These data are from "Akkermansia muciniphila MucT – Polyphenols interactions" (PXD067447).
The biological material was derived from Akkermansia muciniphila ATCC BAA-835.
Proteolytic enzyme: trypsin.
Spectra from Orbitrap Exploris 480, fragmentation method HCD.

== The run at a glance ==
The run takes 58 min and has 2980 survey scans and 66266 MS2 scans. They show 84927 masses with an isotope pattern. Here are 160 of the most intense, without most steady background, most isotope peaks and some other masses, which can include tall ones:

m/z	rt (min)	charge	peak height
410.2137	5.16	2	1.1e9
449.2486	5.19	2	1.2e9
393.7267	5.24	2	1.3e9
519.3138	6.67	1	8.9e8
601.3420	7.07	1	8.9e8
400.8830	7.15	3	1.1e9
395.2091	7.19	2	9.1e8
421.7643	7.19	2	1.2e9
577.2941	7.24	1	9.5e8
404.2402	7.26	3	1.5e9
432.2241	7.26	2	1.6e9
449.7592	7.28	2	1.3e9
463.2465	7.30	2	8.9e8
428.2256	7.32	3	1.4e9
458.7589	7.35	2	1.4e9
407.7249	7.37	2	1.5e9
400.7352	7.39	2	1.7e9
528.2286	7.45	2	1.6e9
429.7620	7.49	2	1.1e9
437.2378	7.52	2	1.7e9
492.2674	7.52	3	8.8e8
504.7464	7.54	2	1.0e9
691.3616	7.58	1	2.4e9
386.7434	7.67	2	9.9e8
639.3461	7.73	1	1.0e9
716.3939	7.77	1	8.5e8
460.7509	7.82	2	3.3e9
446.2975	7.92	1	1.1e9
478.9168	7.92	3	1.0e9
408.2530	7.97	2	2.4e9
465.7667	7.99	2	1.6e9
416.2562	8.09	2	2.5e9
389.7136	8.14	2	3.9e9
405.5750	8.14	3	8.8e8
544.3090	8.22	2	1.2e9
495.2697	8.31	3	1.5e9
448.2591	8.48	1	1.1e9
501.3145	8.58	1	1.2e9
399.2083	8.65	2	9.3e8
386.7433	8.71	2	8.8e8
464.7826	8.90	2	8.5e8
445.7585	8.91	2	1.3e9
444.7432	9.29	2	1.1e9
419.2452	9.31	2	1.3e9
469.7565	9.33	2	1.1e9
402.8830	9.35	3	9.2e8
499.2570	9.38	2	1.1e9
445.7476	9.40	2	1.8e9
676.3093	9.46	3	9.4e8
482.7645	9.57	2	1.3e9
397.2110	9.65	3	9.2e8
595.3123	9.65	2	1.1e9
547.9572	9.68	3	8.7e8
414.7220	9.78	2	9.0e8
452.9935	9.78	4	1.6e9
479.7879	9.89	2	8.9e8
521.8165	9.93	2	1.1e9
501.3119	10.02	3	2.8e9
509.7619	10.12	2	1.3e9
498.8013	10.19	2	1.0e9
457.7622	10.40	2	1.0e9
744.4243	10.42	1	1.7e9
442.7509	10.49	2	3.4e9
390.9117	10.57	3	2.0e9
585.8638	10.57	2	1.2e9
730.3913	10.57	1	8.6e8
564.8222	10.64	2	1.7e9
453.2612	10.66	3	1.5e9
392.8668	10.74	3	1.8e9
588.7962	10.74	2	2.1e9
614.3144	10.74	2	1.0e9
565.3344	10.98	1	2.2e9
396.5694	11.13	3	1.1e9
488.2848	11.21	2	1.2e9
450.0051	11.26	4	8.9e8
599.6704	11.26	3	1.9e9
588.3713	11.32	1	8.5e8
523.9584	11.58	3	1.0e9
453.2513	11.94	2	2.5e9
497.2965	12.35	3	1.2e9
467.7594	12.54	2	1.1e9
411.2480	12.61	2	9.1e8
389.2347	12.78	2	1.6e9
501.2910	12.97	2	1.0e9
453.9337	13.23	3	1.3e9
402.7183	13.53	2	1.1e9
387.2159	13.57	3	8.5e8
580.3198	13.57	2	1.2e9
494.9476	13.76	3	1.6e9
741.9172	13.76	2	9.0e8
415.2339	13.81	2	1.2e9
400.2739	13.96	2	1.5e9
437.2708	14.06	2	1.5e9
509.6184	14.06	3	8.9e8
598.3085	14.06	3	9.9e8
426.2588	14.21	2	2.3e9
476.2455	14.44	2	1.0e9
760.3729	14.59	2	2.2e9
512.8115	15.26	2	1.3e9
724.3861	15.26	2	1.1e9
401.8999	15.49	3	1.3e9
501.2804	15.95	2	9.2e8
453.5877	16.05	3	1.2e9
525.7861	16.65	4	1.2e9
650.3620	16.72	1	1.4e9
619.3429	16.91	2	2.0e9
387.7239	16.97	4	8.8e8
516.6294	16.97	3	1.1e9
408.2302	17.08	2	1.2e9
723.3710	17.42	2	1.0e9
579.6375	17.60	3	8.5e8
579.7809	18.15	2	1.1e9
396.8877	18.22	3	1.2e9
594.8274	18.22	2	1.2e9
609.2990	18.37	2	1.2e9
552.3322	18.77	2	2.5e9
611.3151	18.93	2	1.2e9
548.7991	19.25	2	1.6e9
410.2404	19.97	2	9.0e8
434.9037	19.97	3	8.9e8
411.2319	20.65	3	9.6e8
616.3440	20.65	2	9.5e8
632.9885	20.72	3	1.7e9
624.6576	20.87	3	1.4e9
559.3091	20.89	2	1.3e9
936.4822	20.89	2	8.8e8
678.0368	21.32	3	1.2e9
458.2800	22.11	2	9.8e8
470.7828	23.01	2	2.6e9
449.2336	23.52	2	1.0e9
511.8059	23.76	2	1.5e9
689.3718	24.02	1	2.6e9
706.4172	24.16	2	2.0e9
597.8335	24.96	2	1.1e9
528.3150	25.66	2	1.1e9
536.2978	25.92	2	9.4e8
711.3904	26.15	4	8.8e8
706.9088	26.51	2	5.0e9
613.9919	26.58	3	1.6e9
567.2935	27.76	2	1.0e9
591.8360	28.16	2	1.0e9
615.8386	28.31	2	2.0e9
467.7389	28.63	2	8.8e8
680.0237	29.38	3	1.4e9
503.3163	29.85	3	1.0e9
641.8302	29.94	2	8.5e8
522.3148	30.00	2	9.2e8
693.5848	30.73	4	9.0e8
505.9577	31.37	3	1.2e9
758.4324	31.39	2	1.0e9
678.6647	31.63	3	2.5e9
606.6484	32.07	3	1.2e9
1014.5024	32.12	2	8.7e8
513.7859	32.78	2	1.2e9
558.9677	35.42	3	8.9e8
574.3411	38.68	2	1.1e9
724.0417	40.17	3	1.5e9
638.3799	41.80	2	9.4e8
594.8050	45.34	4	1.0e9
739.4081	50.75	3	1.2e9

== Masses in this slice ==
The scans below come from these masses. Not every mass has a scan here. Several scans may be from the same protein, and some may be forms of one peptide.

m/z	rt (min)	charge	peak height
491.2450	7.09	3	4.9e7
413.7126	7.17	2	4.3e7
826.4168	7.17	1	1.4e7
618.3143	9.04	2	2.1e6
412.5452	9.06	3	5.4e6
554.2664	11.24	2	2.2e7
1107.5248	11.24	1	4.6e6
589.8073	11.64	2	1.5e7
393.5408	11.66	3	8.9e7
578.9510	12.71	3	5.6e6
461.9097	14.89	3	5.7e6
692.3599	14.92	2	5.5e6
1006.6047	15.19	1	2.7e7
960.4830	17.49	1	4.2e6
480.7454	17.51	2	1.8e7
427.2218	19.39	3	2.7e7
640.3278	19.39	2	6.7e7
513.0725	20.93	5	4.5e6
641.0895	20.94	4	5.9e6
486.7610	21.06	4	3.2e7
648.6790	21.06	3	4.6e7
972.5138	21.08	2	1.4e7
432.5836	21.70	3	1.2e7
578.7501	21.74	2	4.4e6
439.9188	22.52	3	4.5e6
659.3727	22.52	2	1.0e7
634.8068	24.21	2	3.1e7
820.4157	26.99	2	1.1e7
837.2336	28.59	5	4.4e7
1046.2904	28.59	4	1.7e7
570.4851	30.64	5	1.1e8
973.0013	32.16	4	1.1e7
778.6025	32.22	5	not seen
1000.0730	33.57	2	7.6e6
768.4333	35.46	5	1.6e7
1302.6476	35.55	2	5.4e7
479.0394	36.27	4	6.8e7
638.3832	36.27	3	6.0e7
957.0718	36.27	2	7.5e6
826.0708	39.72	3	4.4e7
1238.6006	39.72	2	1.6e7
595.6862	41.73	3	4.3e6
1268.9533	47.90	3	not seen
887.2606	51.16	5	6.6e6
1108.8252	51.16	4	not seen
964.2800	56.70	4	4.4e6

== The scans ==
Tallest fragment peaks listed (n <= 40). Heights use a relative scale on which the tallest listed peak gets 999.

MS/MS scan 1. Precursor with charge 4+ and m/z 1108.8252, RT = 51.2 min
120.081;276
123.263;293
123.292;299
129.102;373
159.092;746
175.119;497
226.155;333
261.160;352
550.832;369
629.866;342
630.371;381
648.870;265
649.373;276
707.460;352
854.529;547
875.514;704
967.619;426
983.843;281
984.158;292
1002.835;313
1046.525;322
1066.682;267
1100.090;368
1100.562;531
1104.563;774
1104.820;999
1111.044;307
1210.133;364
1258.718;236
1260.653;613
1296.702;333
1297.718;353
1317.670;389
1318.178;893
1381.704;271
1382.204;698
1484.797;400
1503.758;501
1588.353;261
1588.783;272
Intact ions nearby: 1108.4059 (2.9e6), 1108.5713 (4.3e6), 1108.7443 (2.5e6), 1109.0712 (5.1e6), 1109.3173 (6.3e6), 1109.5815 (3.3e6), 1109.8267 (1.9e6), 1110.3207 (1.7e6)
Best hit: RPNIILFLVDDMGWQDTSLPFWREEDGTPKPTFLNKR - 90%
From: Sulfatase (Amuc_1755, B2UML7)
Assignments:
prec-NH3^4+ 13C	1104.82
y22^2+ 13C	1318.18
prec-NH3^4+	1104.56
imm W	159.09
y7	875.51
y23^2+ 13C	1382.20
b7	854.53
y18-H2O^2+	1100.56
y1	175.12
b8	967.62
b13	1484.80
y22^2+	1317.67
y11^2+ 13C	630.37
y9^2+	550.83
b6	707.46
int(LF)	261.16
y11^2+	629.87
int(PK)	226.16
imm F	120.08
b11^2+ 13C	649.37
y23^2+	1381.70
b9	1066.68
b11^2+	648.87
y11	1258.72

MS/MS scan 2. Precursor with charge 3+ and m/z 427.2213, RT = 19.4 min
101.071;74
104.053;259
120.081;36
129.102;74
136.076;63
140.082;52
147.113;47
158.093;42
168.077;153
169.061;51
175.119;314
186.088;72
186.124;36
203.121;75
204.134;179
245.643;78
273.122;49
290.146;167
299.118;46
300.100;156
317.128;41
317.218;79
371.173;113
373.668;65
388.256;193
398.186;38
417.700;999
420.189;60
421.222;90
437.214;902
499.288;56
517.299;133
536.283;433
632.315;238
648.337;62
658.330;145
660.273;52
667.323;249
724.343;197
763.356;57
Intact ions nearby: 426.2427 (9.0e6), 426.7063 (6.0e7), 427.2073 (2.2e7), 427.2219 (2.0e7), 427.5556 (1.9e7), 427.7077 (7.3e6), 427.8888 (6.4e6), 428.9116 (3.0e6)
Best hit: YRTPNMEALGK - 99%
From: Sulfatase (Amuc_1755, B2UML7)
Assignments:
imm M	104.05
b5	632.32
y4	388.26
y2	204.13
y5	517.30
b3	421.22
y3	317.22
y1-H2O	129.10
b6-NH3^2+	373.67
imm Y	136.08
y6	648.34
b6	763.36
y5-H2O	499.29
y1	147.11
y2-H2O	186.12
Probable second peptide in the scan: QGMVFDR, 2+, precursor 426.71. Ions: y1 175.12, b2 186.09, y2 290.15, b3 317.13, y3 437.21, y4 536.28, y5 667.32, y6 724.34

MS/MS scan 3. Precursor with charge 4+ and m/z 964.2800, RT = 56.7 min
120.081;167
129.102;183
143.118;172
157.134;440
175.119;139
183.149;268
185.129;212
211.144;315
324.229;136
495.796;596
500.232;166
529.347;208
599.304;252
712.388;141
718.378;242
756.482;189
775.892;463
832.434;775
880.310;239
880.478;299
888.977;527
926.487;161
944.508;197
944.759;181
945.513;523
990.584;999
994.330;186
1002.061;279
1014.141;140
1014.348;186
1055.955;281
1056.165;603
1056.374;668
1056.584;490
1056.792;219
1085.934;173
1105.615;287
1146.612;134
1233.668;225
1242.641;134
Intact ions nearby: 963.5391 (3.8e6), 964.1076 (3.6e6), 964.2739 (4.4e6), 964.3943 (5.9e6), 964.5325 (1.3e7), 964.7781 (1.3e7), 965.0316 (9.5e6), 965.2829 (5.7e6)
Best hit: ALGEEVLDGILDKSSNPLLLILDCVQDPHNLGAILR - 90%
From: RNA methyltransferase, TrmH family, group 3 (Amuc_1080, B2UR21)
Assignments:
y9	990.58
y15^2+	832.43
y9^2+	495.80
y16^2+	888.98
y17^2+	945.51
y14^2+	775.89
a2	157.13
int(PL)	211.14
y10	1105.62
y18^2+	1002.06
int(PL-CO)	183.15
b6	599.30
y13^2+	718.38
y11	1233.67
b2	185.13
y5	529.35
y7	756.48
y30^3+	1085.93
b5	500.23
b18^2+	926.49
b7	712.39
y1	175.12
int(PLL)	324.23

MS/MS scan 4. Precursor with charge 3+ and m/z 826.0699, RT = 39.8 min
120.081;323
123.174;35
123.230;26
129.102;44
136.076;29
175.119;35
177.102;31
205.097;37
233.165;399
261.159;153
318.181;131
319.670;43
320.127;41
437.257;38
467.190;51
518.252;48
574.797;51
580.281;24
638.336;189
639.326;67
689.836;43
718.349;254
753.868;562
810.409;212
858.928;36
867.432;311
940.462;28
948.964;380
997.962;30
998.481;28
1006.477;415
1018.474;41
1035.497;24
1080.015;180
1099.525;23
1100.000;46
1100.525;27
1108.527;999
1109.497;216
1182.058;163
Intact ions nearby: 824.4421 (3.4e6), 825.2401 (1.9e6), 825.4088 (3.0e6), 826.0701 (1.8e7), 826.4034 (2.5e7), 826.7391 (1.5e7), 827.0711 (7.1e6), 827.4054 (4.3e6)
Best hit: LFGFDYNIAGTEIGGPADYRGSR - 99%
From: Sulfatase (Amuc_1755, B2UML7)
Assignments:
y21^2+	1108.53
y15^2+	753.87
y19^2+	1006.48
a2	233.17
y18^2+	948.96
imm F	120.08
y17^2+	867.43
y14^2+	718.35
y16^2+	810.41
y5	638.34
y20^2+	1080.02
y22^2+	1182.06
b2	261.16
b3	318.18
int(FGFD)	467.19
y11^2+	574.80
y10^2+	518.25
y21-NH3^2+	1100.00
y13^2+	689.84
y5^2+	319.67
int(GFD)	320.13
y10-NH3	1018.47
int(FG)	205.10
y17-NH3^2+	858.93
y1	175.12
int(FG-CO)	177.10
y19-NH3^2+	997.96
imm Y	136.08
y10	1035.50
b5	580.28

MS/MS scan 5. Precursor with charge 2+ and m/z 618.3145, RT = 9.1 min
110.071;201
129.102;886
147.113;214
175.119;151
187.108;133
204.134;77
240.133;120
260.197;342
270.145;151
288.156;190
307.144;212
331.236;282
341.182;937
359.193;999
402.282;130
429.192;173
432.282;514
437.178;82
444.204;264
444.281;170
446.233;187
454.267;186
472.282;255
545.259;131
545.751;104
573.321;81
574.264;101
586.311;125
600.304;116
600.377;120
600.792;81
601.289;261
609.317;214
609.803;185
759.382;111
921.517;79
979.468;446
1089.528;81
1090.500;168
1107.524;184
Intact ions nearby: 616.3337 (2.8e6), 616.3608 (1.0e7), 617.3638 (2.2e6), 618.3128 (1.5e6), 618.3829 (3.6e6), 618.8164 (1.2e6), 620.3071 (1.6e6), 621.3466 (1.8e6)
Best hit: KQGYTTIHCGK - 99%
From: Sulfatase (Amuc_1755, B2UML7)
Assignments:
y1-H2O	129.10
y9	979.47
y4	444.20
y1	147.11
y3	307.14
imm H	110.07
prec-NH3^2+	609.80
y10	1107.52
y10-NH3	1090.50
y2-NH3	187.11
b10^2+	545.26
b2-NH3	240.13
y7	759.38
y10-NH3^2+	545.75
y2	204.13

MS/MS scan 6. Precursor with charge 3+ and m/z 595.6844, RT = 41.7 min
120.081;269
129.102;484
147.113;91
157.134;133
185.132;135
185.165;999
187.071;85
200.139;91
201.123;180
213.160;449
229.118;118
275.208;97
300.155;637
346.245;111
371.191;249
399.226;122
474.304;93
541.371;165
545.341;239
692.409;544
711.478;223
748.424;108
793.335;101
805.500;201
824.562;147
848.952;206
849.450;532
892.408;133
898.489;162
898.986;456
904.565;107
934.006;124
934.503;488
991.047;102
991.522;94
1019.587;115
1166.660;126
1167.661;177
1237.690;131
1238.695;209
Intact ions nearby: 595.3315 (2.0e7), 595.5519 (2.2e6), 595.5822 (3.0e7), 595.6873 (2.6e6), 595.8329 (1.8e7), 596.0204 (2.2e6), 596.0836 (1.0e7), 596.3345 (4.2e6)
Best hit: MEKPFTQVLGLPALLK - 90%
From: Sulfatase (Amuc_1755, B2UML7)
Assignments:
y1-H2O	129.10
imm F	120.08
y7	711.48
y5	541.37
y8	824.56
y1	147.11
Probable second peptide in the scan: VLADLAVSDEKAFDVIFAQAKK, 4+, precursor 595.33. Ions: b2 213.16, y2 275.21, y3 346.25, b4 399.23, y4 474.30, y5 545.34, y6 692.41, y8 904.57, y9 1019.59, y10 1166.66, y11 1237.69

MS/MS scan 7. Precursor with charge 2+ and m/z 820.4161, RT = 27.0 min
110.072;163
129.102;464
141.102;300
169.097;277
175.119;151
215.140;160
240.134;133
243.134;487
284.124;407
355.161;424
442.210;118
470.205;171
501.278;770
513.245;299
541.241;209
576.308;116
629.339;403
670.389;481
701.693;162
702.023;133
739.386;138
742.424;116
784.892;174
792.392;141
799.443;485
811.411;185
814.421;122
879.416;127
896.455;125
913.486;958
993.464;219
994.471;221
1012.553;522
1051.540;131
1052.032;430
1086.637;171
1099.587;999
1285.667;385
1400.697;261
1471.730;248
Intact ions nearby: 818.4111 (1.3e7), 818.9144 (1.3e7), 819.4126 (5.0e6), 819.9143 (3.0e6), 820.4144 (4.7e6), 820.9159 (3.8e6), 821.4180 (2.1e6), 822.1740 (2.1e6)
Best hit: APADWSVNGIQPAGTR - 99%
From: Sulfatase (Amuc_1755, B2UML7)
Assignments:
y11	1099.59
y9	913.49
y5	501.28
y10	1012.55
y8	799.44
b4	355.16
int(PAD)	284.12
y6	629.34
y12	1285.67
a2	141.10
a5	513.25
b2	169.10
y13	1400.70
y14	1471.73
b10-NH3	994.47
b5	541.24
prec-H2O^2+	811.41
y15^2+	784.89
int(PADW)	470.21
y1	175.12
b3	240.13
y9-NH3	896.46
y7	742.42

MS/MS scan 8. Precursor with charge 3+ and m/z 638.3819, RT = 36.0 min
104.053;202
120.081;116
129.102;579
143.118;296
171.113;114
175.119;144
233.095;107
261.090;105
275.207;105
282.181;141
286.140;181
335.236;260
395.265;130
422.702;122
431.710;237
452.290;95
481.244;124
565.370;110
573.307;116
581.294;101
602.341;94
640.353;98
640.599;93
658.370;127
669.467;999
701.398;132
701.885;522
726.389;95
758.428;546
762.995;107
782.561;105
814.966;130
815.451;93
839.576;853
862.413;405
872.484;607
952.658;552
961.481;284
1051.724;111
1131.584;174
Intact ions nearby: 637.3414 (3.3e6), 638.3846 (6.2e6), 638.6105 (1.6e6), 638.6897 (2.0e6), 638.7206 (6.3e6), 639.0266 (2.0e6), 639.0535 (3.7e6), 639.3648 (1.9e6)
Compared with scan 6, the neutral mass is about 128.09 Da heavier. Shifted by that mass: scan 6's y1 to 275.21 (y2 here), y5 to 669.47 (y6 here), y7 to 839.58 (y8 here), y8 to 952.66 (y9 here).
Best hit: MEKPFTQVLGLPALLKK - 90%
From: Sulfatase (Amuc_1755, B2UML7)
Assignments:
y6	669.47
y8	839.58
y1-H2O	129.10
y9	952.66
b7	862.41
int(LG-CO)	143.12
b8	961.48
y6^2+	335.24
b7^2+	431.71
imm M	104.05
b10	1131.58
int(LPA)	282.18
int(LPAL)	395.27
b8^2+	481.24
b7-H2O^2+	422.70
int(PFTQV)	573.31
imm F	120.08
int(LG)	171.11
y10	1051.72
a2	233.10
y2	275.21
b2	261.09

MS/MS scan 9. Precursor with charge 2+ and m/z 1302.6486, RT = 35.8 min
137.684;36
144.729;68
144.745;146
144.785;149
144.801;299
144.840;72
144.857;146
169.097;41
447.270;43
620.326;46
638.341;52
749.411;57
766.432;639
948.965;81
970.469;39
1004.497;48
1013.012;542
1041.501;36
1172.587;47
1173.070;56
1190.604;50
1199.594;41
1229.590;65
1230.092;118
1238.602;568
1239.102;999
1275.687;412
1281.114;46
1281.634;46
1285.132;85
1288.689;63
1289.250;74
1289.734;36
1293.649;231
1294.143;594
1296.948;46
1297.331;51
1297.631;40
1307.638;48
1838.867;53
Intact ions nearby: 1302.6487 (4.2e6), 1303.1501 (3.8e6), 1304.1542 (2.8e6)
Relative to scan 4, this peptide measures about 128.09 Da heavier. Moved by the same mass, divided by the ion's charge: scan 4's y5 to 766.43 (y6 here), y18^2+ to 1013.01 (y19^2+ here), y21^2+ to 1172.59 (y22^2+ here).
Best hit: LFGFDYNIAGTEIGGPADYRGSRK - 90%
From: Sulfatase (Amuc_1755, B2UML7)
Assignments:
y6	766.43
prec-NH3^2+	1294.14
y19^2+	1013.01
prec-H2O^2+	1293.65
b23^2+ 13C	1230.09
b23^2+	1229.59
y6-NH3	749.41
b18	1838.87
y19-NH3^2+	1004.50
y22^2+	1172.59
y4	447.27
b11	1199.59
b8	970.47
b9	1041.50

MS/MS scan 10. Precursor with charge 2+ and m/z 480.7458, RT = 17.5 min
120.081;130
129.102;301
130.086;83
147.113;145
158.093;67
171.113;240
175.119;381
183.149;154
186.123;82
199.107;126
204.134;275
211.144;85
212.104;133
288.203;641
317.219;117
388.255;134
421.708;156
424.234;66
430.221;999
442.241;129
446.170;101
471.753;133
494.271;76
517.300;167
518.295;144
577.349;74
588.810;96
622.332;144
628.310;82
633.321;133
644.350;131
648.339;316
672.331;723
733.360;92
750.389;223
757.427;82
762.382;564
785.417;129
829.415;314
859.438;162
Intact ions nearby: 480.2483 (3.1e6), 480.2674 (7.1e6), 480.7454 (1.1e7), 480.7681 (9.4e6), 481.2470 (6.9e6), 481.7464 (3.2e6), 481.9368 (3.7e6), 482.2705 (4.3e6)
Compared with scan 2, this peptide measures about 319.17 Da lighter. Recurring here: that scan's y1, y2, y3, y4, y5 and y6.
Best hit: TPNMEALGK - 99%
From: Sulfatase (Amuc_1755, B2UML7)
Assignments:
y8^2+	430.22
y7	762.38
y6	648.34
y1-H2O	129.10
y2	204.13
a2	171.11
y5	517.30
y8	859.44
y8-NH3^2+	421.71
y1	147.11
y4	388.26
int(PN)	212.10
b2	199.11
y3	317.22
int(NMEA)	446.17
y1-NH3	130.09
y2-H2O	186.12

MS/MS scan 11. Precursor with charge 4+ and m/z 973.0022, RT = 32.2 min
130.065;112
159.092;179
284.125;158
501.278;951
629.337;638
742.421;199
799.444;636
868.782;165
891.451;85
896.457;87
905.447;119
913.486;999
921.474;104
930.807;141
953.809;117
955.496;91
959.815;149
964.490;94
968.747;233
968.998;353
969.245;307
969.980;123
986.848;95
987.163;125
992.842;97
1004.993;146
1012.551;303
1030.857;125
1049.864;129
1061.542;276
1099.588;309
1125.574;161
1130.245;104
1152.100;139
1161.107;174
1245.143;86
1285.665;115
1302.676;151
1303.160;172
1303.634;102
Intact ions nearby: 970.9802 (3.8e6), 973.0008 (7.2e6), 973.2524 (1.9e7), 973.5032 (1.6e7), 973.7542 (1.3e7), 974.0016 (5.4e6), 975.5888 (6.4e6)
Against scan 7, this peptide measures about 2249.16 Da heavier. The peaks in common include scan 7's y5, y6, y7, y8, y9, y10 and y12.
Best hit: VTNWTLLRDQTTDAGHQALKAPADWSVNGIQPAGTR - 90%
From: Sulfatase (Amuc_1755, B2UML7)
Assignments:
y9	913.49
y5	501.28
y6	629.34
y8	799.44
prec-NH3^4+ 13C	969.00
b9	1099.59
prec-NH3^4+ 13C2	969.25
y10	1012.55
b19^2+	1061.54
prec-NH3^4+	968.75
y7	742.42
imm W	159.09
b21^2+	1161.11
b24^3+	868.78
b20^2+	1125.57
int(PAD)	284.13
b24^2+	1302.68
b26^3+	959.82
b18^2+	1004.99
b25^3+	930.81
b21-H2O^2+	1152.10
b29^3+	1049.86
b28^3+	1030.86
b16^2+	905.45
y12	1285.67
b31^3+	1130.25
b27^3+	992.84
y9-NH3	896.46
b23^2+	1245.14

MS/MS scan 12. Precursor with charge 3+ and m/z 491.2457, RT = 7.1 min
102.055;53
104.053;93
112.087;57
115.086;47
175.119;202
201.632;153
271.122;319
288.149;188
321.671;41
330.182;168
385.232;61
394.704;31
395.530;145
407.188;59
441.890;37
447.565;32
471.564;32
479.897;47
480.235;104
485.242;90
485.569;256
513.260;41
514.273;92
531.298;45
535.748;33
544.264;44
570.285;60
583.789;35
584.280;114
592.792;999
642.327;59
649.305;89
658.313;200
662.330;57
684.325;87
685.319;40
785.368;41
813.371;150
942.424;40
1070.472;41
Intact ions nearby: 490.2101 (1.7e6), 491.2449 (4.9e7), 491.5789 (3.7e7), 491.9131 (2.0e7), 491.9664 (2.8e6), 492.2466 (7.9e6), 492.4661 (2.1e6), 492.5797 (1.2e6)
Best hit: MRPQGNEQEARR - 99%
From: RNA methyltransferase, TrmH family, group 3 (Amuc_1080, B2UR21)
Assignments:
y10^2+	592.79
b2-NH3	271.12
prec-NH3^3+	485.57
y1	175.12
b2	288.15
y5^2+	330.18
y3^2+	201.63
b7	813.37
y10^3+	395.53
y10-NH3^2+	584.28
y8^2+	480.24
imm M	104.05
y4-NH3	514.27
prec-H2O^3+	485.24
b11^2+	649.31
b6	684.33
y3-NH3	385.23
b5	570.29
y5-NH3	642.33
b7^2+	407.19
y11-NH3^2+	662.33
imm R-NH3	112.09
imm E	102.06
y4	531.30
y9^2+	544.26
y5-NH3^2+	321.67
a7	785.37
b9	1070.47
b4	513.26
y10-H2O^2+	583.79
y11^3+	447.57
y6^2+	394.70

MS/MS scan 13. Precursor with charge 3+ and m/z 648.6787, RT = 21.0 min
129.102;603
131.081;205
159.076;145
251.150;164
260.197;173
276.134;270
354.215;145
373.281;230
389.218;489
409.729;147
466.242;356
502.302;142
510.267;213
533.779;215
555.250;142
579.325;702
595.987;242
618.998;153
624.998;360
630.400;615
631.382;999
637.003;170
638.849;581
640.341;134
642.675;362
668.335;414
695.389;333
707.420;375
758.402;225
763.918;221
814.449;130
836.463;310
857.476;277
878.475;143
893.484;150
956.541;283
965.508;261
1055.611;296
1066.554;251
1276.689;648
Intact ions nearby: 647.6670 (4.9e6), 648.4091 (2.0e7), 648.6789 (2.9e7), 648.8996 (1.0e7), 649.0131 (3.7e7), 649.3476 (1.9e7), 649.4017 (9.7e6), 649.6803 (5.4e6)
Best hit: ASGTTHLPLTEEKIQYR - 99%
From: Sulfatase (Amuc_1755, B2UML7)
Assignments:
y4	579.33
y10	1276.69
y10^2+	638.85
b7	668.34
y5	707.42
prec-H2O^3+	642.68
y16^3+	625.00
y3	466.24
y11^2+	695.39
y6	836.46
y7	965.51
y8	1066.55
y15^3+	595.99
y12^2+	763.92
y8^2+	533.78
a2	131.08
int(HL)	251.15
y15^2+	893.48
y6-H2O^2+	409.73
b2	159.08
y5^2+	354.22
b9	878.48
b6	555.25
a7	640.34
y13^2+	814.45

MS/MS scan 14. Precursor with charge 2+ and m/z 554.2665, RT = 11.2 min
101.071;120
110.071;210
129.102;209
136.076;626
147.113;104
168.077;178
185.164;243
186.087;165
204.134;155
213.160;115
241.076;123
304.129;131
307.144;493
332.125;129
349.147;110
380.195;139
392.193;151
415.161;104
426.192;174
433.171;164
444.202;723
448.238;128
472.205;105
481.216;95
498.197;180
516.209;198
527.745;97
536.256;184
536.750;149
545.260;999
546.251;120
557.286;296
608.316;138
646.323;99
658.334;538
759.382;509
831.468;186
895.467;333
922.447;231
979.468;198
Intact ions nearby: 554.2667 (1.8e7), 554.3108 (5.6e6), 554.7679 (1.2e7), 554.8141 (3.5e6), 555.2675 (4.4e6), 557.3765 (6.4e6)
Relative to scan 5, this peptide measures about 128.10 Da lighter. Shared peaks include that scan's y1, y2, y3, y4, y7 and y9. Shifted by that mass, divided by the ion's charge: scan 5's b10^2+ to 481.22 (b9^2+ here).
Best hit: QGYTTIHCGK - 99%
From: Sulfatase (Amuc_1755, B2UML7)
Assignments:
prec-H2O^2+	545.26
y4	444.20
imm Y	136.08
y6	658.33
y7	759.38
y3	307.14
y5	557.29
y8	922.45
imm H	110.07
y1-H2O	129.10
y9	979.47
b2-H2O	168.08
y4-H2O	426.19
b2	186.09
b4-NH3	433.17
y2	204.13
b7-H2O^2+	392.19
y7^2+	380.20
b3-NH3	332.13
int(HC)	241.08
a1	101.07
b3	349.15
b9-H2O^2+	472.21
y1	147.11
b6-H2O	646.32
b9^2+	481.22

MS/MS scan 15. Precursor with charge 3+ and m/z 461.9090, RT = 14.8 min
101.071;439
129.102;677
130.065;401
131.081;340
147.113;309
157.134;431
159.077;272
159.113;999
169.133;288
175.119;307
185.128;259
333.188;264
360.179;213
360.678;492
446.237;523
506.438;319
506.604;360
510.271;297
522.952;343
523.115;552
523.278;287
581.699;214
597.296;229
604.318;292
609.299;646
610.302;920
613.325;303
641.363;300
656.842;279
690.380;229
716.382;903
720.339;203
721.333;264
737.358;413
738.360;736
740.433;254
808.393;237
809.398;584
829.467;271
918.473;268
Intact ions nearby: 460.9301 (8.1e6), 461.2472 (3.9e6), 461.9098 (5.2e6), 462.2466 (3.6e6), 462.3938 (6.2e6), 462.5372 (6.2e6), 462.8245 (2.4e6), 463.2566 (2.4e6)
Relative to scan 13, the neutral mass is about 560.31 Da lighter. Recurring here: scan 13's b2. Shifted by that mass, divided by the ion's charge: that scan's y5 to 147.11 (y1 here), y10 to 716.38 (y6 here), y15^2+ to 613.33 (y11^2+ here).
Best hit: ASGTTHLPLTEEK - 90%
From: Sulfatase (Amuc_1755, B2UML7)
Assignments:
b12-H2O^2+	610.30
y6	716.38
y1-H2O	129.10
a2	131.08
y1	147.11
y11^2+	613.33
y11-H2O^2+	604.32
y12^2+	656.84
b2	159.08
y7	829.47
Probable second peptide in the scan: LAQFEASR, 2+, precursor 461.24. Ions: y1 175.12, b2 185.13, y3 333.19, y5 609.30, y6 737.36, y7 808.39

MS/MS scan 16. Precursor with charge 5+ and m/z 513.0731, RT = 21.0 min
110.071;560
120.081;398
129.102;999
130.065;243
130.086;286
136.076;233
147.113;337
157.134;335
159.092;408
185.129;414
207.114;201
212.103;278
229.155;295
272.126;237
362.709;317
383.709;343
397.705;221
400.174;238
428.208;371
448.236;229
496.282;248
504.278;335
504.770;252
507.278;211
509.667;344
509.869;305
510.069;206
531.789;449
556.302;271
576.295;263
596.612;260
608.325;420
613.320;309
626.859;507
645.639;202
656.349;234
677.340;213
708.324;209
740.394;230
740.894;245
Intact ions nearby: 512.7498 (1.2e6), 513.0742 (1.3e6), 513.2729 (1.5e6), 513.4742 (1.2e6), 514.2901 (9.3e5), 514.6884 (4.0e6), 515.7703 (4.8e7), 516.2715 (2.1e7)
Best hit: HRVTNWTLLRDQTTDAGHQALK - 90%
From: Sulfatase (Amuc_1755, B2UML7)
Assignments:
y1-H2O	129.10
imm H	110.07
b5	608.33
imm W	159.09
prec-NH3^5+	509.67
y1	147.11
y7^2+	362.71
b15^3+	613.32
prec-NH3^5+ 13C	509.87
y1-NH3	130.09
y15^3+	556.30
y11-H2O^2+	576.30
b8^2+	504.77
b7^2+	448.24
b6^2+	397.71
prec-NH3^5+ 13C2	510.07

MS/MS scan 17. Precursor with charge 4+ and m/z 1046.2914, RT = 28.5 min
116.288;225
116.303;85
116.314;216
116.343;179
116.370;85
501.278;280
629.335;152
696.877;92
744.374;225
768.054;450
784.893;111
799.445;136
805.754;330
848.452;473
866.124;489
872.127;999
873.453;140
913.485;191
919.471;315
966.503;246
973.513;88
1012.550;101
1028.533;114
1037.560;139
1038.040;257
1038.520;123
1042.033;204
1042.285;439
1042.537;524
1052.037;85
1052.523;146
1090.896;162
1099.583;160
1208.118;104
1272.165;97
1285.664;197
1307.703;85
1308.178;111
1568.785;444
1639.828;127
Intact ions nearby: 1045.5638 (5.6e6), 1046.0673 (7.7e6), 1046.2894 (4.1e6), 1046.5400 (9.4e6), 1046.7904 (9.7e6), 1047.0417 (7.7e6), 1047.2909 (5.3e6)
Relative to scan 11, the neutral mass is about 293.16 Da heavier. The peaks in common include that scan's y5, y6, y8, y9, y10 and y12. Shifted by that mass, divided by the ion's charge: that scan's b16^2+ to 1052.04 (b18^2+ here), b19^2+ to 1208.12 (b21^2+ here), b20^2+ to 1272.17 (b22^2+ here), b21^2+ to 1307.70 (b23^2+ here), b24^3+ to 966.50 (b26^3+ here).
Best hit: HRVTNWTLLRDQTTDAGHQALKAPADWSVNGIQPAGTR - 90%
From: Sulfatase (Amuc_1755, B2UML7)
Assignments:
b23^3+	872.13
prec-NH3^4+ 13C2	1042.54
b22^3+	848.45
b20^3+	768.05
y15	1568.79
prec-NH3^4+ 13C	1042.29
b21^3+	805.75
b15^2+	919.47
y5	501.28
b26^3+	966.50
b19^3+	744.37
prec-NH3^4+	1042.03
y12	1285.66
y9	913.49
y11	1099.58
y6	629.34
y8	799.45
y16	1639.83
b27^3+	1028.53
y15^2+	784.89
b21^2+	1208.12
y10	1012.55
b22^2+	1272.17
b11^2+	696.88
b23^2+	1307.70
b18^2+	1052.04

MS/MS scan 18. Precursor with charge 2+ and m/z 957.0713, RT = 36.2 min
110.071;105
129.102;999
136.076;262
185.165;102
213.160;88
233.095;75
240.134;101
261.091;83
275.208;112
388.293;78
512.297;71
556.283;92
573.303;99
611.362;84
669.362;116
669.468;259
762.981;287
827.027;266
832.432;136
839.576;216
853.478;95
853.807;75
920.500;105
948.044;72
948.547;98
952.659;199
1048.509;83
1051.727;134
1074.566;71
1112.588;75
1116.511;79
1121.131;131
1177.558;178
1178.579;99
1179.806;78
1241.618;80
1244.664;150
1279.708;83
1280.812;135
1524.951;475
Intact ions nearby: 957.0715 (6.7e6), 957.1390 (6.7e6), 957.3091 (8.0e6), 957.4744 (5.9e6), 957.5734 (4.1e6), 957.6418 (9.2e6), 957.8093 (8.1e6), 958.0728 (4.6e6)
Same neutral mass as scan 8, at another charge and at about the same time. Recurring here: that scan's b2, y2, y6, y8, y9 and y10.
Best hit: MEKPFTQVLGLPALLKK - 99%
From: Sulfatase (Amuc_1755, B2UML7)
Assignments:
y1-H2O	129.10
y14	1524.95
y14^2+	762.98
y15^2+	827.03
y6	669.47
y8	839.58
y9	952.66
b11	1244.66
y10	1051.73
y2	275.21
int(VL-CO)	185.17
int(PFTQV)	573.30
prec-NH3^2+	948.55
int(VL)	213.16
b2	261.09
y3	388.29
a2	233.10
b9	1074.57

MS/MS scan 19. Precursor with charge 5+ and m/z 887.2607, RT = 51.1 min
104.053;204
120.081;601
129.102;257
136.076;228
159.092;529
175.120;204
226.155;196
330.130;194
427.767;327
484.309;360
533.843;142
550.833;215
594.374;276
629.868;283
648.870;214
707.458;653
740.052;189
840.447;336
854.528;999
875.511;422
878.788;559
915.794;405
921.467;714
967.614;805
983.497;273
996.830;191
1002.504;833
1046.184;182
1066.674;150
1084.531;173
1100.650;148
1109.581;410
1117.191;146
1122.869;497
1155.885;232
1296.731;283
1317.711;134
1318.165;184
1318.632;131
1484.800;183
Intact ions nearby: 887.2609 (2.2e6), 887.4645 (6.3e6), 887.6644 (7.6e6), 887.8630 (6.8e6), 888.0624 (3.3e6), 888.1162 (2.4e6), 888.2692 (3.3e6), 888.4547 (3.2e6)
Same neutral mass as scan 1, in a different charge state and at about the same time. Recurring here: scan 1's b8, b9, b11^2+, b13, y1, y7, y9^2+ and y11^2+.
Best hit: RPNIILFLVDDMGWQDTSLPFWREEDGTPKPTFLNKR - 90%
From: Sulfatase (Amuc_1755, B2UML7)
Assignments:
b7	854.53
y25^3+	1002.50
b8	967.61
y23^3+	921.47
b6	707.46
imm F	120.08
y22^3+	878.79
imm W	159.09
y28^3+	1122.87
y7	875.51
y18^2+	1109.58
b8^2+	484.31
y21^3+	840.45
b7^2+	427.77
b11	1296.73
y11^2+	629.87
b5	594.37
y24^3+	983.50
y29^3+	1155.89
y9^2+	550.83
b11^2+	648.87
imm M	104.05
y1	175.12
int(PK)	226.16
int(VDD)	330.13
y18^3+	740.05
b13	1484.80
y26^3+	1046.18
y27^3+	1084.53
b9	1066.67
y9	1100.65
b9^2+	533.84

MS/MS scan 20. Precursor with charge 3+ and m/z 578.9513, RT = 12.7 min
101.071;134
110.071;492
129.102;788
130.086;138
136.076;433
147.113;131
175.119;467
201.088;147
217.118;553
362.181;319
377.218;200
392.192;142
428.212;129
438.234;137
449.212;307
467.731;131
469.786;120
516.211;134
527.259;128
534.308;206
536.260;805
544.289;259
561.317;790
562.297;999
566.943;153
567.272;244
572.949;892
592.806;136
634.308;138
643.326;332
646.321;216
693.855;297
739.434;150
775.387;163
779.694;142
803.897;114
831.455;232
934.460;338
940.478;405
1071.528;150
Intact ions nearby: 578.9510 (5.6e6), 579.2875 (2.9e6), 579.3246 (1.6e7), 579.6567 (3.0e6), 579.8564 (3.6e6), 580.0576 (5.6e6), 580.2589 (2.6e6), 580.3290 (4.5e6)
Compared with scan 14, the neutral mass is about 627.31 Da heavier. The peaks in common include that scan's y1. Shifted by that mass, divided by the ion's charge: scan 14's y2 to 831.46 (y8 here), y3 to 934.46 (y9 here), y4 to 1071.53 (y10 here), y7^2+ to 693.86 (y13^2+ here).
Best hit: QGYTTIHCGKAHFGSK - 99%
From: Sulfatase (Amuc_1755, B2UML7)
Assignments:
prec-H2O^3+	572.95
y10^2+	536.26
y1-H2O	129.10
y2-NH3	217.12
imm H	110.07
imm Y	136.08
y9	934.46
y12^2+	643.33
y13^2+	693.86
y8	831.46
y6	646.32
y14^2+	775.39
y10	1071.53
b7-H2O^2+	392.19
y1-NH3	130.09
y4	438.23
y11^2+	592.81
a1	101.07
y1	147.11
y9^2+	467.73
y10-H2O^2+	527.26
y15^2+	803.90

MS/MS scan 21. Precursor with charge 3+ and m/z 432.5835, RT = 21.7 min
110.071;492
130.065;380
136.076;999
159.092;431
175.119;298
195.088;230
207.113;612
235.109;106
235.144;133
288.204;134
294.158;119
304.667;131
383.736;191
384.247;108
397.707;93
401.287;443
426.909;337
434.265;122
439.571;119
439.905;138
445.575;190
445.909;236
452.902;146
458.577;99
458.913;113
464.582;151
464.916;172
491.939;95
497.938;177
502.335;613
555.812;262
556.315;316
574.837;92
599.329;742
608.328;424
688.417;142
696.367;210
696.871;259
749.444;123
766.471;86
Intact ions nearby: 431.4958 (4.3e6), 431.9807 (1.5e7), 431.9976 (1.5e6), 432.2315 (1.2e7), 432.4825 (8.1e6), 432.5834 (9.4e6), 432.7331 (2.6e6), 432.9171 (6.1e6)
Best hit: HRVTNWTLLR - 99%
From: Sulfatase (Amuc_1755, B2UML7)
Assignments:
y4	502.34
imm H	110.07
y3	401.29
imm W	159.09
b5	608.33
prec-NH3^3+	426.91
y1	175.12
y5	688.42
y2	288.20
b5^2+	304.67
b6^2+	397.71

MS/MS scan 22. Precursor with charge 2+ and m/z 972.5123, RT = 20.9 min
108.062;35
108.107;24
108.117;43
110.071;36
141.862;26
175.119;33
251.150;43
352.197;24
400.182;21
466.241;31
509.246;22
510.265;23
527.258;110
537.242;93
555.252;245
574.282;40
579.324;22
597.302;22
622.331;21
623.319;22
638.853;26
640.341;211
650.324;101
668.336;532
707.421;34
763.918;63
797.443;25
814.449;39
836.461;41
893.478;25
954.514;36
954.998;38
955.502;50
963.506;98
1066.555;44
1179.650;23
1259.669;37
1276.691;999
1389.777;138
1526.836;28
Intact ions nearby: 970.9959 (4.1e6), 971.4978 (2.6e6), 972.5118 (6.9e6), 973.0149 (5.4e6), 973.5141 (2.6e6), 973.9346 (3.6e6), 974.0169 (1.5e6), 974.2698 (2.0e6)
Same neutral mass as scan 13, at another charge and at about the same time. The peaks in common include that scan's y5, y6, y8, y10, y10^2+, y12^2+, y13^2+ and y15^2+.
Best hit: ASGTTHLPLTEEKIQYR - 99%
From: Sulfatase (Amuc_1755, B2UML7)
Assignments:
y10	1276.69
b7	668.34
b6	555.25
a7	640.34
y11	1389.78
a6	527.26
b7-H2O	650.32
prec-H2O^2+	963.51
b6-H2O	537.24
y12^2+	763.92
y8	1066.56
int(HL)	251.15
y6	836.46
y13^2+	814.45
y10-NH3	1259.67
imm H	110.07
y5	707.42
y1	175.12
y3	466.24
y12	1526.84
y10^2+	638.85
y15^2+	893.48
int(THL)	352.20
y9	1179.65
y4	579.32
b5-H2O	400.18

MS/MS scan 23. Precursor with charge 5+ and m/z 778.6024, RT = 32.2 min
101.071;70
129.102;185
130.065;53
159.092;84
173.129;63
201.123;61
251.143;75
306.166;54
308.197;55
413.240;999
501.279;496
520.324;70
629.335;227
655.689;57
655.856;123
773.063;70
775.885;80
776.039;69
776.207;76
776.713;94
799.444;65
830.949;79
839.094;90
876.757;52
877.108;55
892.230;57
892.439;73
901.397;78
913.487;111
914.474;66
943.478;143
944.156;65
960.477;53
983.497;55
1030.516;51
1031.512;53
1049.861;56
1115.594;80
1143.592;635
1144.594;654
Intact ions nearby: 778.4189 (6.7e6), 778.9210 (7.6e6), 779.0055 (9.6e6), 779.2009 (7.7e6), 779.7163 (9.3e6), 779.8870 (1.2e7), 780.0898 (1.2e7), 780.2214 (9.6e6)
Same neutral mass as scan 11, at another charge and at about the same time. Shared peaks include scan 11's b29^3+, y5, y6, y8 and y9.
Best hit: VTNWTLLRDQTTDAGHQALKAPADWSVNGIQPAGTR - 60%; else other - 40%
From: Sulfatase (Amuc_1755, B2UML7), if the peptide is right
Assignments:
y5	501.28
y6	629.34
y9	913.49
imm W	159.09
y15-H2O^2+	775.89
y5^2+	251.14
imm Q	101.07
y8	799.44
a2	173.13
b2	201.12
b29^3+	1049.86
y6-H2O^2+	306.17
b17-H2O^2+	960.48

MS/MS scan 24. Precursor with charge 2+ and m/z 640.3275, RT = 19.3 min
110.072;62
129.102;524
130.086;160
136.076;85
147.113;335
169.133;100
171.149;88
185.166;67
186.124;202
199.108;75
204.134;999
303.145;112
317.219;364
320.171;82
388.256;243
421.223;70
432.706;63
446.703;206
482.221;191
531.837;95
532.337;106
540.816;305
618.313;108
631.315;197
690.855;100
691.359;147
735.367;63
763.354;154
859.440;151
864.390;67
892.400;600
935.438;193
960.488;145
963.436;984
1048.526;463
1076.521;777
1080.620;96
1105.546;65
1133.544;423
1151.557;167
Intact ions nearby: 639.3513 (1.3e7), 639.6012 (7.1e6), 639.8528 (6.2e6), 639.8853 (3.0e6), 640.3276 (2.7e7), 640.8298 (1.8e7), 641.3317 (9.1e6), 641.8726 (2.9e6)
Same neutral mass as scan 2, in a different charge state and at about the same time. Shared peaks include scan 2's b3, b6, y1, y2, y3 and y4.
Best hit: YRTPNMEALGK - 99%
From: Sulfatase (Amuc_1755, B2UML7)
Assignments:
y2	204.13
b8	963.44
b9	1076.52
b7	892.40
y1-H2O	129.10
a9	1048.53
b10	1133.54
y3	317.22
y1	147.11
y4	388.26
b7^2+	446.70
y2-H2O	186.12
prec-H2O^2+	631.32
a8	935.44
b8^2+	482.22
y1-NH3	130.09
b6	763.35
y8	859.44
y9	960.49
b2-NH3	303.15
imm Y	136.08
b2	320.17
int(TP)	199.11
b3	421.22
a10	1105.55

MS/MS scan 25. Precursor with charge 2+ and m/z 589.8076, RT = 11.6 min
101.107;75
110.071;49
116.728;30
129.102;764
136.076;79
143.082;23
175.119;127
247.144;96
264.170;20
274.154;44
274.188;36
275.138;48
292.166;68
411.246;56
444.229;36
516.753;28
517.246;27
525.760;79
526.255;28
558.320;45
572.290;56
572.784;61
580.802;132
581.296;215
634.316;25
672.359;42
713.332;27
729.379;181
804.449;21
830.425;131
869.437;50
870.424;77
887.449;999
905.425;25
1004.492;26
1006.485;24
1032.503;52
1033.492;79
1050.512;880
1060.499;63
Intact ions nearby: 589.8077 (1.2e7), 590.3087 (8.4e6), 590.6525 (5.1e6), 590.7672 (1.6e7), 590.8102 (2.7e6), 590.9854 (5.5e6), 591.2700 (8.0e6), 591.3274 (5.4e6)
Best hit: KYGTGNFHVR - 99%
From: Sulfatase (Amuc_1755, B2UML7)
Assignments:
y8	887.45
y9	1050.51
prec-NH3^2+	581.30
y6	729.38
prec-H2O^2+	580.80
y7	830.43
y1	175.12
y9-NH3	1033.49
imm Y	136.08
y9^2+	525.76
y8-NH3	870.42
a1	101.11
b2	292.17
y3	411.25
y9-H2O	1032.50
y8-H2O	869.44
imm H	110.07
b2-NH3	275.14
y4	558.32
b2-H2O	274.15
y5	672.36
y2	274.19
y8^2+	444.23
y9-H2O^2+	516.75
y9-NH3^2+	517.25
b9	1004.49
b8	905.43
a2	264.17

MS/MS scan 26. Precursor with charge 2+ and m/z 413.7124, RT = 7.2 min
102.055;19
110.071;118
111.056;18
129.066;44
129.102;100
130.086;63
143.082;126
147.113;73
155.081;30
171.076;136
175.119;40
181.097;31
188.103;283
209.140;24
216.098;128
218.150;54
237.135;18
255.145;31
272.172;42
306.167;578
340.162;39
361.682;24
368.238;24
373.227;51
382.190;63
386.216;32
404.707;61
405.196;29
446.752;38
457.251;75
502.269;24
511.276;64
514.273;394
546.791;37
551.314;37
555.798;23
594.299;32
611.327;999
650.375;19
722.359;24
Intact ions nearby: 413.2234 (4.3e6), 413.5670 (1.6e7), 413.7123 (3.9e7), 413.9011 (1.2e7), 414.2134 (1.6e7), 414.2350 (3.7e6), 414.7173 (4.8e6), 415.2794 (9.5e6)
Best hit: NTPGANPR - 99%
From: Sulfatase (Amuc_1755, B2UML7)
Assignments:
y6	611.33
y6^2+	306.17
y5	514.27
a2	188.10
b2	216.10
y4	457.25
prec-H2O^2+	404.71
int(GA)	129.07
y2	272.17
y1	175.12
int(PGAN)	340.16
y3	386.22
y6-NH3	594.30
y2-NH3	255.15
int(PG)	155.08
prec-NH3^2+	405.20

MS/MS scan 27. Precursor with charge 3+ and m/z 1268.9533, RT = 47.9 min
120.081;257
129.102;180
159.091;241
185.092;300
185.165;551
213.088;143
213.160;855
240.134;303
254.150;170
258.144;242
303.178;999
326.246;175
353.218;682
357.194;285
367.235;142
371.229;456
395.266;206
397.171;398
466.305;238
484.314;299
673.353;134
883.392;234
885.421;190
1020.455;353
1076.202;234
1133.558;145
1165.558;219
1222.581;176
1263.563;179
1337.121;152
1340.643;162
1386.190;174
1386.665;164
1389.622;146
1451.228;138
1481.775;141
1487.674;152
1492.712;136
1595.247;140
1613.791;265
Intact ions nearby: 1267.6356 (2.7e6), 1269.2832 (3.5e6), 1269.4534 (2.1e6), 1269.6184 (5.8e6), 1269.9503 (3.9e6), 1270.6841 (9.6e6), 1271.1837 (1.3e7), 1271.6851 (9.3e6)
Best hit: GIWIFGTSDKGDRGLYETDFTGPAALVMGAEGEGMR - 60%; else other - 40%
From: RNA methyltransferase, TrmH family, group 3 (Amuc_1080, B2UR21), if the peptide is right
Assignments:
b3	357.19
imm F	120.08
imm W	159.09

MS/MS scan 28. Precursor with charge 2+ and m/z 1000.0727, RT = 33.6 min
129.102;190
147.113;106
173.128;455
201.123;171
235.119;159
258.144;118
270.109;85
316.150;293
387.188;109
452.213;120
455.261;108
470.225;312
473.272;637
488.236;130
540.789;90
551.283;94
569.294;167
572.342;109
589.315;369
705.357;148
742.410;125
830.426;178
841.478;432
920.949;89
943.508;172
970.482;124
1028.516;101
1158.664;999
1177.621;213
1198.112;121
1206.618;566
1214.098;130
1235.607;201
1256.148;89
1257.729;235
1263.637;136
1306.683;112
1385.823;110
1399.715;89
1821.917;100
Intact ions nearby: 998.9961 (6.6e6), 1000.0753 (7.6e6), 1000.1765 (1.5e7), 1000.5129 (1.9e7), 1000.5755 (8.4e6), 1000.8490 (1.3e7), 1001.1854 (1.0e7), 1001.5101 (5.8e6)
Best hit: VSVGAAEKVPFIQVTNLAR - 60%; else other - 40%
From: RNA methyltransferase, TrmH family, group 3 (Amuc_1080, B2UR21), if the peptide is right
Assignments:
y10	1158.66
b9	841.48
y11	1257.73
b8	742.41
y12	1385.82
Probable second peptide in the scan: SLDATVPYYRDALGLGEPHIEEVPTQK, 3+, precursor 1000.18. Ions: y1 147.11, b2 201.12, b3 316.15, b4 387.19, y4 473.27, b5 488.24, y5 572.34, y7 830.43, y8 943.51, y10 1177.62

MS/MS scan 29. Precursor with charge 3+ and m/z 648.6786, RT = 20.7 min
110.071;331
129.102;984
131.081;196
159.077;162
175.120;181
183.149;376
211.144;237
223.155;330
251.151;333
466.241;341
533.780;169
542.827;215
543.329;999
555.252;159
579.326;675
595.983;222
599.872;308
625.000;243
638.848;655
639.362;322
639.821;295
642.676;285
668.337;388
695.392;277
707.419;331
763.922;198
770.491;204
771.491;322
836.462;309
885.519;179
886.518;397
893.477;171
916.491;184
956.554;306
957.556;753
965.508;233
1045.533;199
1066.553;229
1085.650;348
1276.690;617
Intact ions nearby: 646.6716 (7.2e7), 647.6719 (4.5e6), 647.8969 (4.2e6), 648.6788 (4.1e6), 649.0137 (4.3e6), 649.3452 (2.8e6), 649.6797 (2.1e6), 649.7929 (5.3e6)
The same precursor as scan 13 and at about the same time. Shared peaks include that scan's y8, y8^2+, y10, y10^2+, y11^2+, y12^2+, y15^2+ and y16^3+.
Best hit: ASGTTHLPLTEEKIQYR - 99%
From: Sulfatase (Amuc_1755, B2UML7)
Assignments:
y4	579.33
y10^2+	638.85
y10	1276.69
b7	668.34
int(LP-CO)	183.15
y3	466.24
int(HL)	251.15
imm H	110.07
y5	707.42
int(HL-CO)	223.16
y6	836.46
prec-H2O^3+	642.68
y11^2+	695.39
y16^3+	625.00
int(LP)	211.14
y7	965.51
y8	1066.55
y12^2+	763.92
a2	131.08
y1	175.12
y15^2+	893.48
y8^2+	533.78
b2	159.08
b6	555.25

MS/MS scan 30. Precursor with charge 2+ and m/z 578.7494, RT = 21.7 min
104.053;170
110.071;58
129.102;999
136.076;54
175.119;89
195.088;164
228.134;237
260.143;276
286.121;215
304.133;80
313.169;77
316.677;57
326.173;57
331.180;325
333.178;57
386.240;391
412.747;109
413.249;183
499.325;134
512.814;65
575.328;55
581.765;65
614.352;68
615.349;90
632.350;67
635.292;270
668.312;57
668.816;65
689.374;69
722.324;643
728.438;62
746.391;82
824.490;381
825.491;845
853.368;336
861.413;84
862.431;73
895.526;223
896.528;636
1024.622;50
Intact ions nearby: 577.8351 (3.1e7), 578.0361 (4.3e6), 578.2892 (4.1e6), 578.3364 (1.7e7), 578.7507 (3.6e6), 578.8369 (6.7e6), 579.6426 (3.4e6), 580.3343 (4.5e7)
Best hit: CSLMSGMNSAR - 90%
From: Sulfatase (Amuc_1755, B2UML7)
Assignments:
y7	722.32
y8	853.37
y6	635.29
b3-H2O	286.12
imm M	104.05
y1	175.12
b3	304.13
Probable second peptide in the scan: MKAPLDLPAAK, 2+, precursor 577.83. Ions: b2 260.14, b3 331.18, y4 386.24, y5 499.33, y6 614.35, y8 824.49, y9 895.53

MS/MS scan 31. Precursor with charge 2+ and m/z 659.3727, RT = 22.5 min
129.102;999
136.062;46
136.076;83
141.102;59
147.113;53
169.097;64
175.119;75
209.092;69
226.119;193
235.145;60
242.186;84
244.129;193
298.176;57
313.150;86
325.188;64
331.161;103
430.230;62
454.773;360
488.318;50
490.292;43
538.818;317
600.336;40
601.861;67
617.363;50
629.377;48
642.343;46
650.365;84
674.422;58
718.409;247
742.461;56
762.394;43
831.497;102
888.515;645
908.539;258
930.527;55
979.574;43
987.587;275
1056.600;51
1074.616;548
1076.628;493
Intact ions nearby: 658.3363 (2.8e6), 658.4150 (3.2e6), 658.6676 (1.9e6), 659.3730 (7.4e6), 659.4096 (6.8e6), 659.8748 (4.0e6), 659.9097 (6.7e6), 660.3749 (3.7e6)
Best hit: DKSVGITETVLR - 99%
From: RNA methyltransferase, TrmH family, group 3 (Amuc_1080, B2UR21)
Assignments:
y8	888.52
y10	1074.62
y9	987.59
y6	718.41
b2	244.13
b2-H2O	226.12
b3	331.16
y7	831.50
b3-H2O	313.15
prec-H2O^2+	650.37
y1	175.12
y11^2+	601.86
b4	430.23
y10-H2O	1056.60
y5	617.36
y4	488.32
b6	600.34

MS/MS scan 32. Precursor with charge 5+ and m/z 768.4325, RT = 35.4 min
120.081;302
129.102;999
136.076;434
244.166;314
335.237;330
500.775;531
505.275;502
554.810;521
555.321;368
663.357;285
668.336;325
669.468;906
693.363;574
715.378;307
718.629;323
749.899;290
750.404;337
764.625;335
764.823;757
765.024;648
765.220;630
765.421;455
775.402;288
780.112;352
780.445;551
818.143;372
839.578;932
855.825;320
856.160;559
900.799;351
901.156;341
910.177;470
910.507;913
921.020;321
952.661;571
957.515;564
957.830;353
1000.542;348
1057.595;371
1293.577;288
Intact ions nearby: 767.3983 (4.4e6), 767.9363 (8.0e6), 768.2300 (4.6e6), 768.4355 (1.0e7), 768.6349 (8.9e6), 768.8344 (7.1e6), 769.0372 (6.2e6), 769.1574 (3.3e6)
Compared with scan 18, the neutral mass is about 1925.00 Da heavier. Recurring here: scan 18's y6, y8 and y9.
Best hit: ASGTTHLPLTEEKIQYRMEKPFTQVLGLPALLKK - 60%; else other - 40%
From: Sulfatase (Amuc_1755, B2UML7), if the peptide is right
Assignments:
y1-H2O	129.10
y8	839.58
y6	669.47
prec-H2O^5+	764.82
prec-NH3^5+	765.02
prec-NH3^5+ 13C	765.22
y9	952.66
prec-NH3^5+ 13C2	765.42
imm Y	136.08
y27^3+	1057.60
b26^3+	1000.54
y6^2+	335.24
b7	668.34
imm F	120.08

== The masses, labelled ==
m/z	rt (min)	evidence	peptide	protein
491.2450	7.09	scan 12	MRPQGNEQEARR	RNA methyltransferase, TrmH family, group 3 (B2UR21)
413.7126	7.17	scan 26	NTPGANPR	Sulfatase (B2UML7)
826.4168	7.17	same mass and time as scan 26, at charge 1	NTPGANPR	Sulfatase (B2UML7)
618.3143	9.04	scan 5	KQGYTTIHCGK	Sulfatase (B2UML7)
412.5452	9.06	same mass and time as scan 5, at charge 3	KQGYTTIHCGK	Sulfatase (B2UML7)
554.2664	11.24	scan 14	QGYTTIHCGK	Sulfatase (B2UML7)
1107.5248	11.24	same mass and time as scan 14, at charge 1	QGYTTIHCGK	Sulfatase (B2UML7)
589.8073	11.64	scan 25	KYGTGNFHVR	Sulfatase (B2UML7)
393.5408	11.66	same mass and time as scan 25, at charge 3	KYGTGNFHVR	Sulfatase (B2UML7)
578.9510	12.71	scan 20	QGYTTIHCGKAHFGSK	Sulfatase (B2UML7)
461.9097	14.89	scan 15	ASGTTHLPLTEEK	Sulfatase (B2UML7)
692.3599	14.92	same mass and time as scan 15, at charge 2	ASGTTHLPLTEEK	Sulfatase (B2UML7)
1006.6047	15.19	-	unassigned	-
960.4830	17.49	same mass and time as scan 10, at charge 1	TPNMEALGK	Sulfatase (B2UML7)
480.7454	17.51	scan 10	TPNMEALGK	Sulfatase (B2UML7)
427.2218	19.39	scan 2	YRTPNMEALGK	Sulfatase (B2UML7)
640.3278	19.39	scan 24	YRTPNMEALGK	Sulfatase (B2UML7)
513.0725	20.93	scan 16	HRVTNWTLLRDQTTDAGHQALK	Sulfatase (B2UML7)
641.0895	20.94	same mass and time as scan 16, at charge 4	HRVTNWTLLRDQTTDAGHQALK	Sulfatase (B2UML7)
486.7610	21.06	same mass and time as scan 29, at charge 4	ASGTTHLPLTEEKIQYR	Sulfatase (B2UML7)
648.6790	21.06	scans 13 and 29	ASGTTHLPLTEEKIQYR	Sulfatase (B2UML7)
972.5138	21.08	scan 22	ASGTTHLPLTEEKIQYR	Sulfatase (B2UML7)
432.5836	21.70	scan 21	HRVTNWTLLR	Sulfatase (B2UML7)
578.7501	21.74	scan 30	CSLMSGMNSAR	Sulfatase (B2UML7)
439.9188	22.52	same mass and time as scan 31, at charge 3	DKSVGITETVLR	RNA methyltransferase, TrmH family, group 3 (B2UR21)
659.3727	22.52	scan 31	DKSVGITETVLR	RNA methyltransferase, TrmH family, group 3 (B2UR21)
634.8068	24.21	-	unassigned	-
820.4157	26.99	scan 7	APADWSVNGIQPAGTR	Sulfatase (B2UML7)
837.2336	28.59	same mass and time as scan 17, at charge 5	HRVTNWTLLRDQTTDAGHQALKAPADWSVNGIQPAGTR	Sulfatase (B2UML7)
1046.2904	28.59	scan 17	HRVTNWTLLRDQTTDAGHQALKAPADWSVNGIQPAGTR	Sulfatase (B2UML7)
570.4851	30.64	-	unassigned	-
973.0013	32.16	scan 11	VTNWTLLRDQTTDAGHQALKAPADWSVNGIQPAGTR	Sulfatase (B2UML7)
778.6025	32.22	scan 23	VTNWTLLRDQTTDAGHQALKAPADWSVNGIQPAGTR (uncertain)	Sulfatase (B2UML7), if the peptide is right
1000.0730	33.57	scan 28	VSVGAAEKVPFIQVTNLAR (uncertain)	RNA methyltransferase, TrmH family, group 3 (B2UR21), if the peptide is right
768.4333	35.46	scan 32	ASGTTHLPLTEEKIQYRMEKPFTQVLGLPALLKK (uncertain)	Sulfatase (B2UML7), if the peptide is right
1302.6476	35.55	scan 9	LFGFDYNIAGTEIGGPADYRGSRK	Sulfatase (B2UML7)
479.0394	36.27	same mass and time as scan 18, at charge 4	MEKPFTQVLGLPALLKK	Sulfatase (B2UML7)
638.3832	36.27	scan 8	MEKPFTQVLGLPALLKK	Sulfatase (B2UML7)
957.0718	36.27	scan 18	MEKPFTQVLGLPALLKK	Sulfatase (B2UML7)
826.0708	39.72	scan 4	LFGFDYNIAGTEIGGPADYRGSR	Sulfatase (B2UML7)
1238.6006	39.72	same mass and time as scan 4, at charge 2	LFGFDYNIAGTEIGGPADYRGSR	Sulfatase (B2UML7)
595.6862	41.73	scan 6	MEKPFTQVLGLPALLK	Sulfatase (B2UML7)
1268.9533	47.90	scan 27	GIWIFGTSDKGDRGLYETDFTGPAALVMGAEGEGMR (uncertain)	RNA methyltransferase, TrmH family, group 3 (B2UR21), if the peptide is right
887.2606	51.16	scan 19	RPNIILFLVDDMGWQDTSLPFWREEDGTPKPTFLNKR	Sulfatase (B2UML7)
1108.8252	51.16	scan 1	RPNIILFLVDDMGWQDTSLPFWREEDGTPKPTFLNKR	Sulfatase (B2UML7)
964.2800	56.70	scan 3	ALGEEVLDGILDKSSNPLLLILDCVQDPHNLGAILR	RNA methyltransferase, TrmH family, group 3 (B2UR21)

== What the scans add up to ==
- Scans 1, 2, 4, 5, 6, 7, 8, 9, 10, 11, 13, 14, 15, 16, 17, 18, 19, 20, 21, 22, 24, 25, 26, 29 and 30: 20 peptides of Sulfatase (Amuc_1755, B2UML7). These scans cover residues 36-83 and 102-241 of its 562 residues. Scans 23 and 32 may belong here too.
- Scans 3, 12 and 31: 3 peptides of RNA methyltransferase, TrmH family, group 3 (Amuc_1080, B2UR21). These scans cover residues 3-14, 29-64 and 79-90 of its 193 residues. Scans 27 and 28 may belong here too.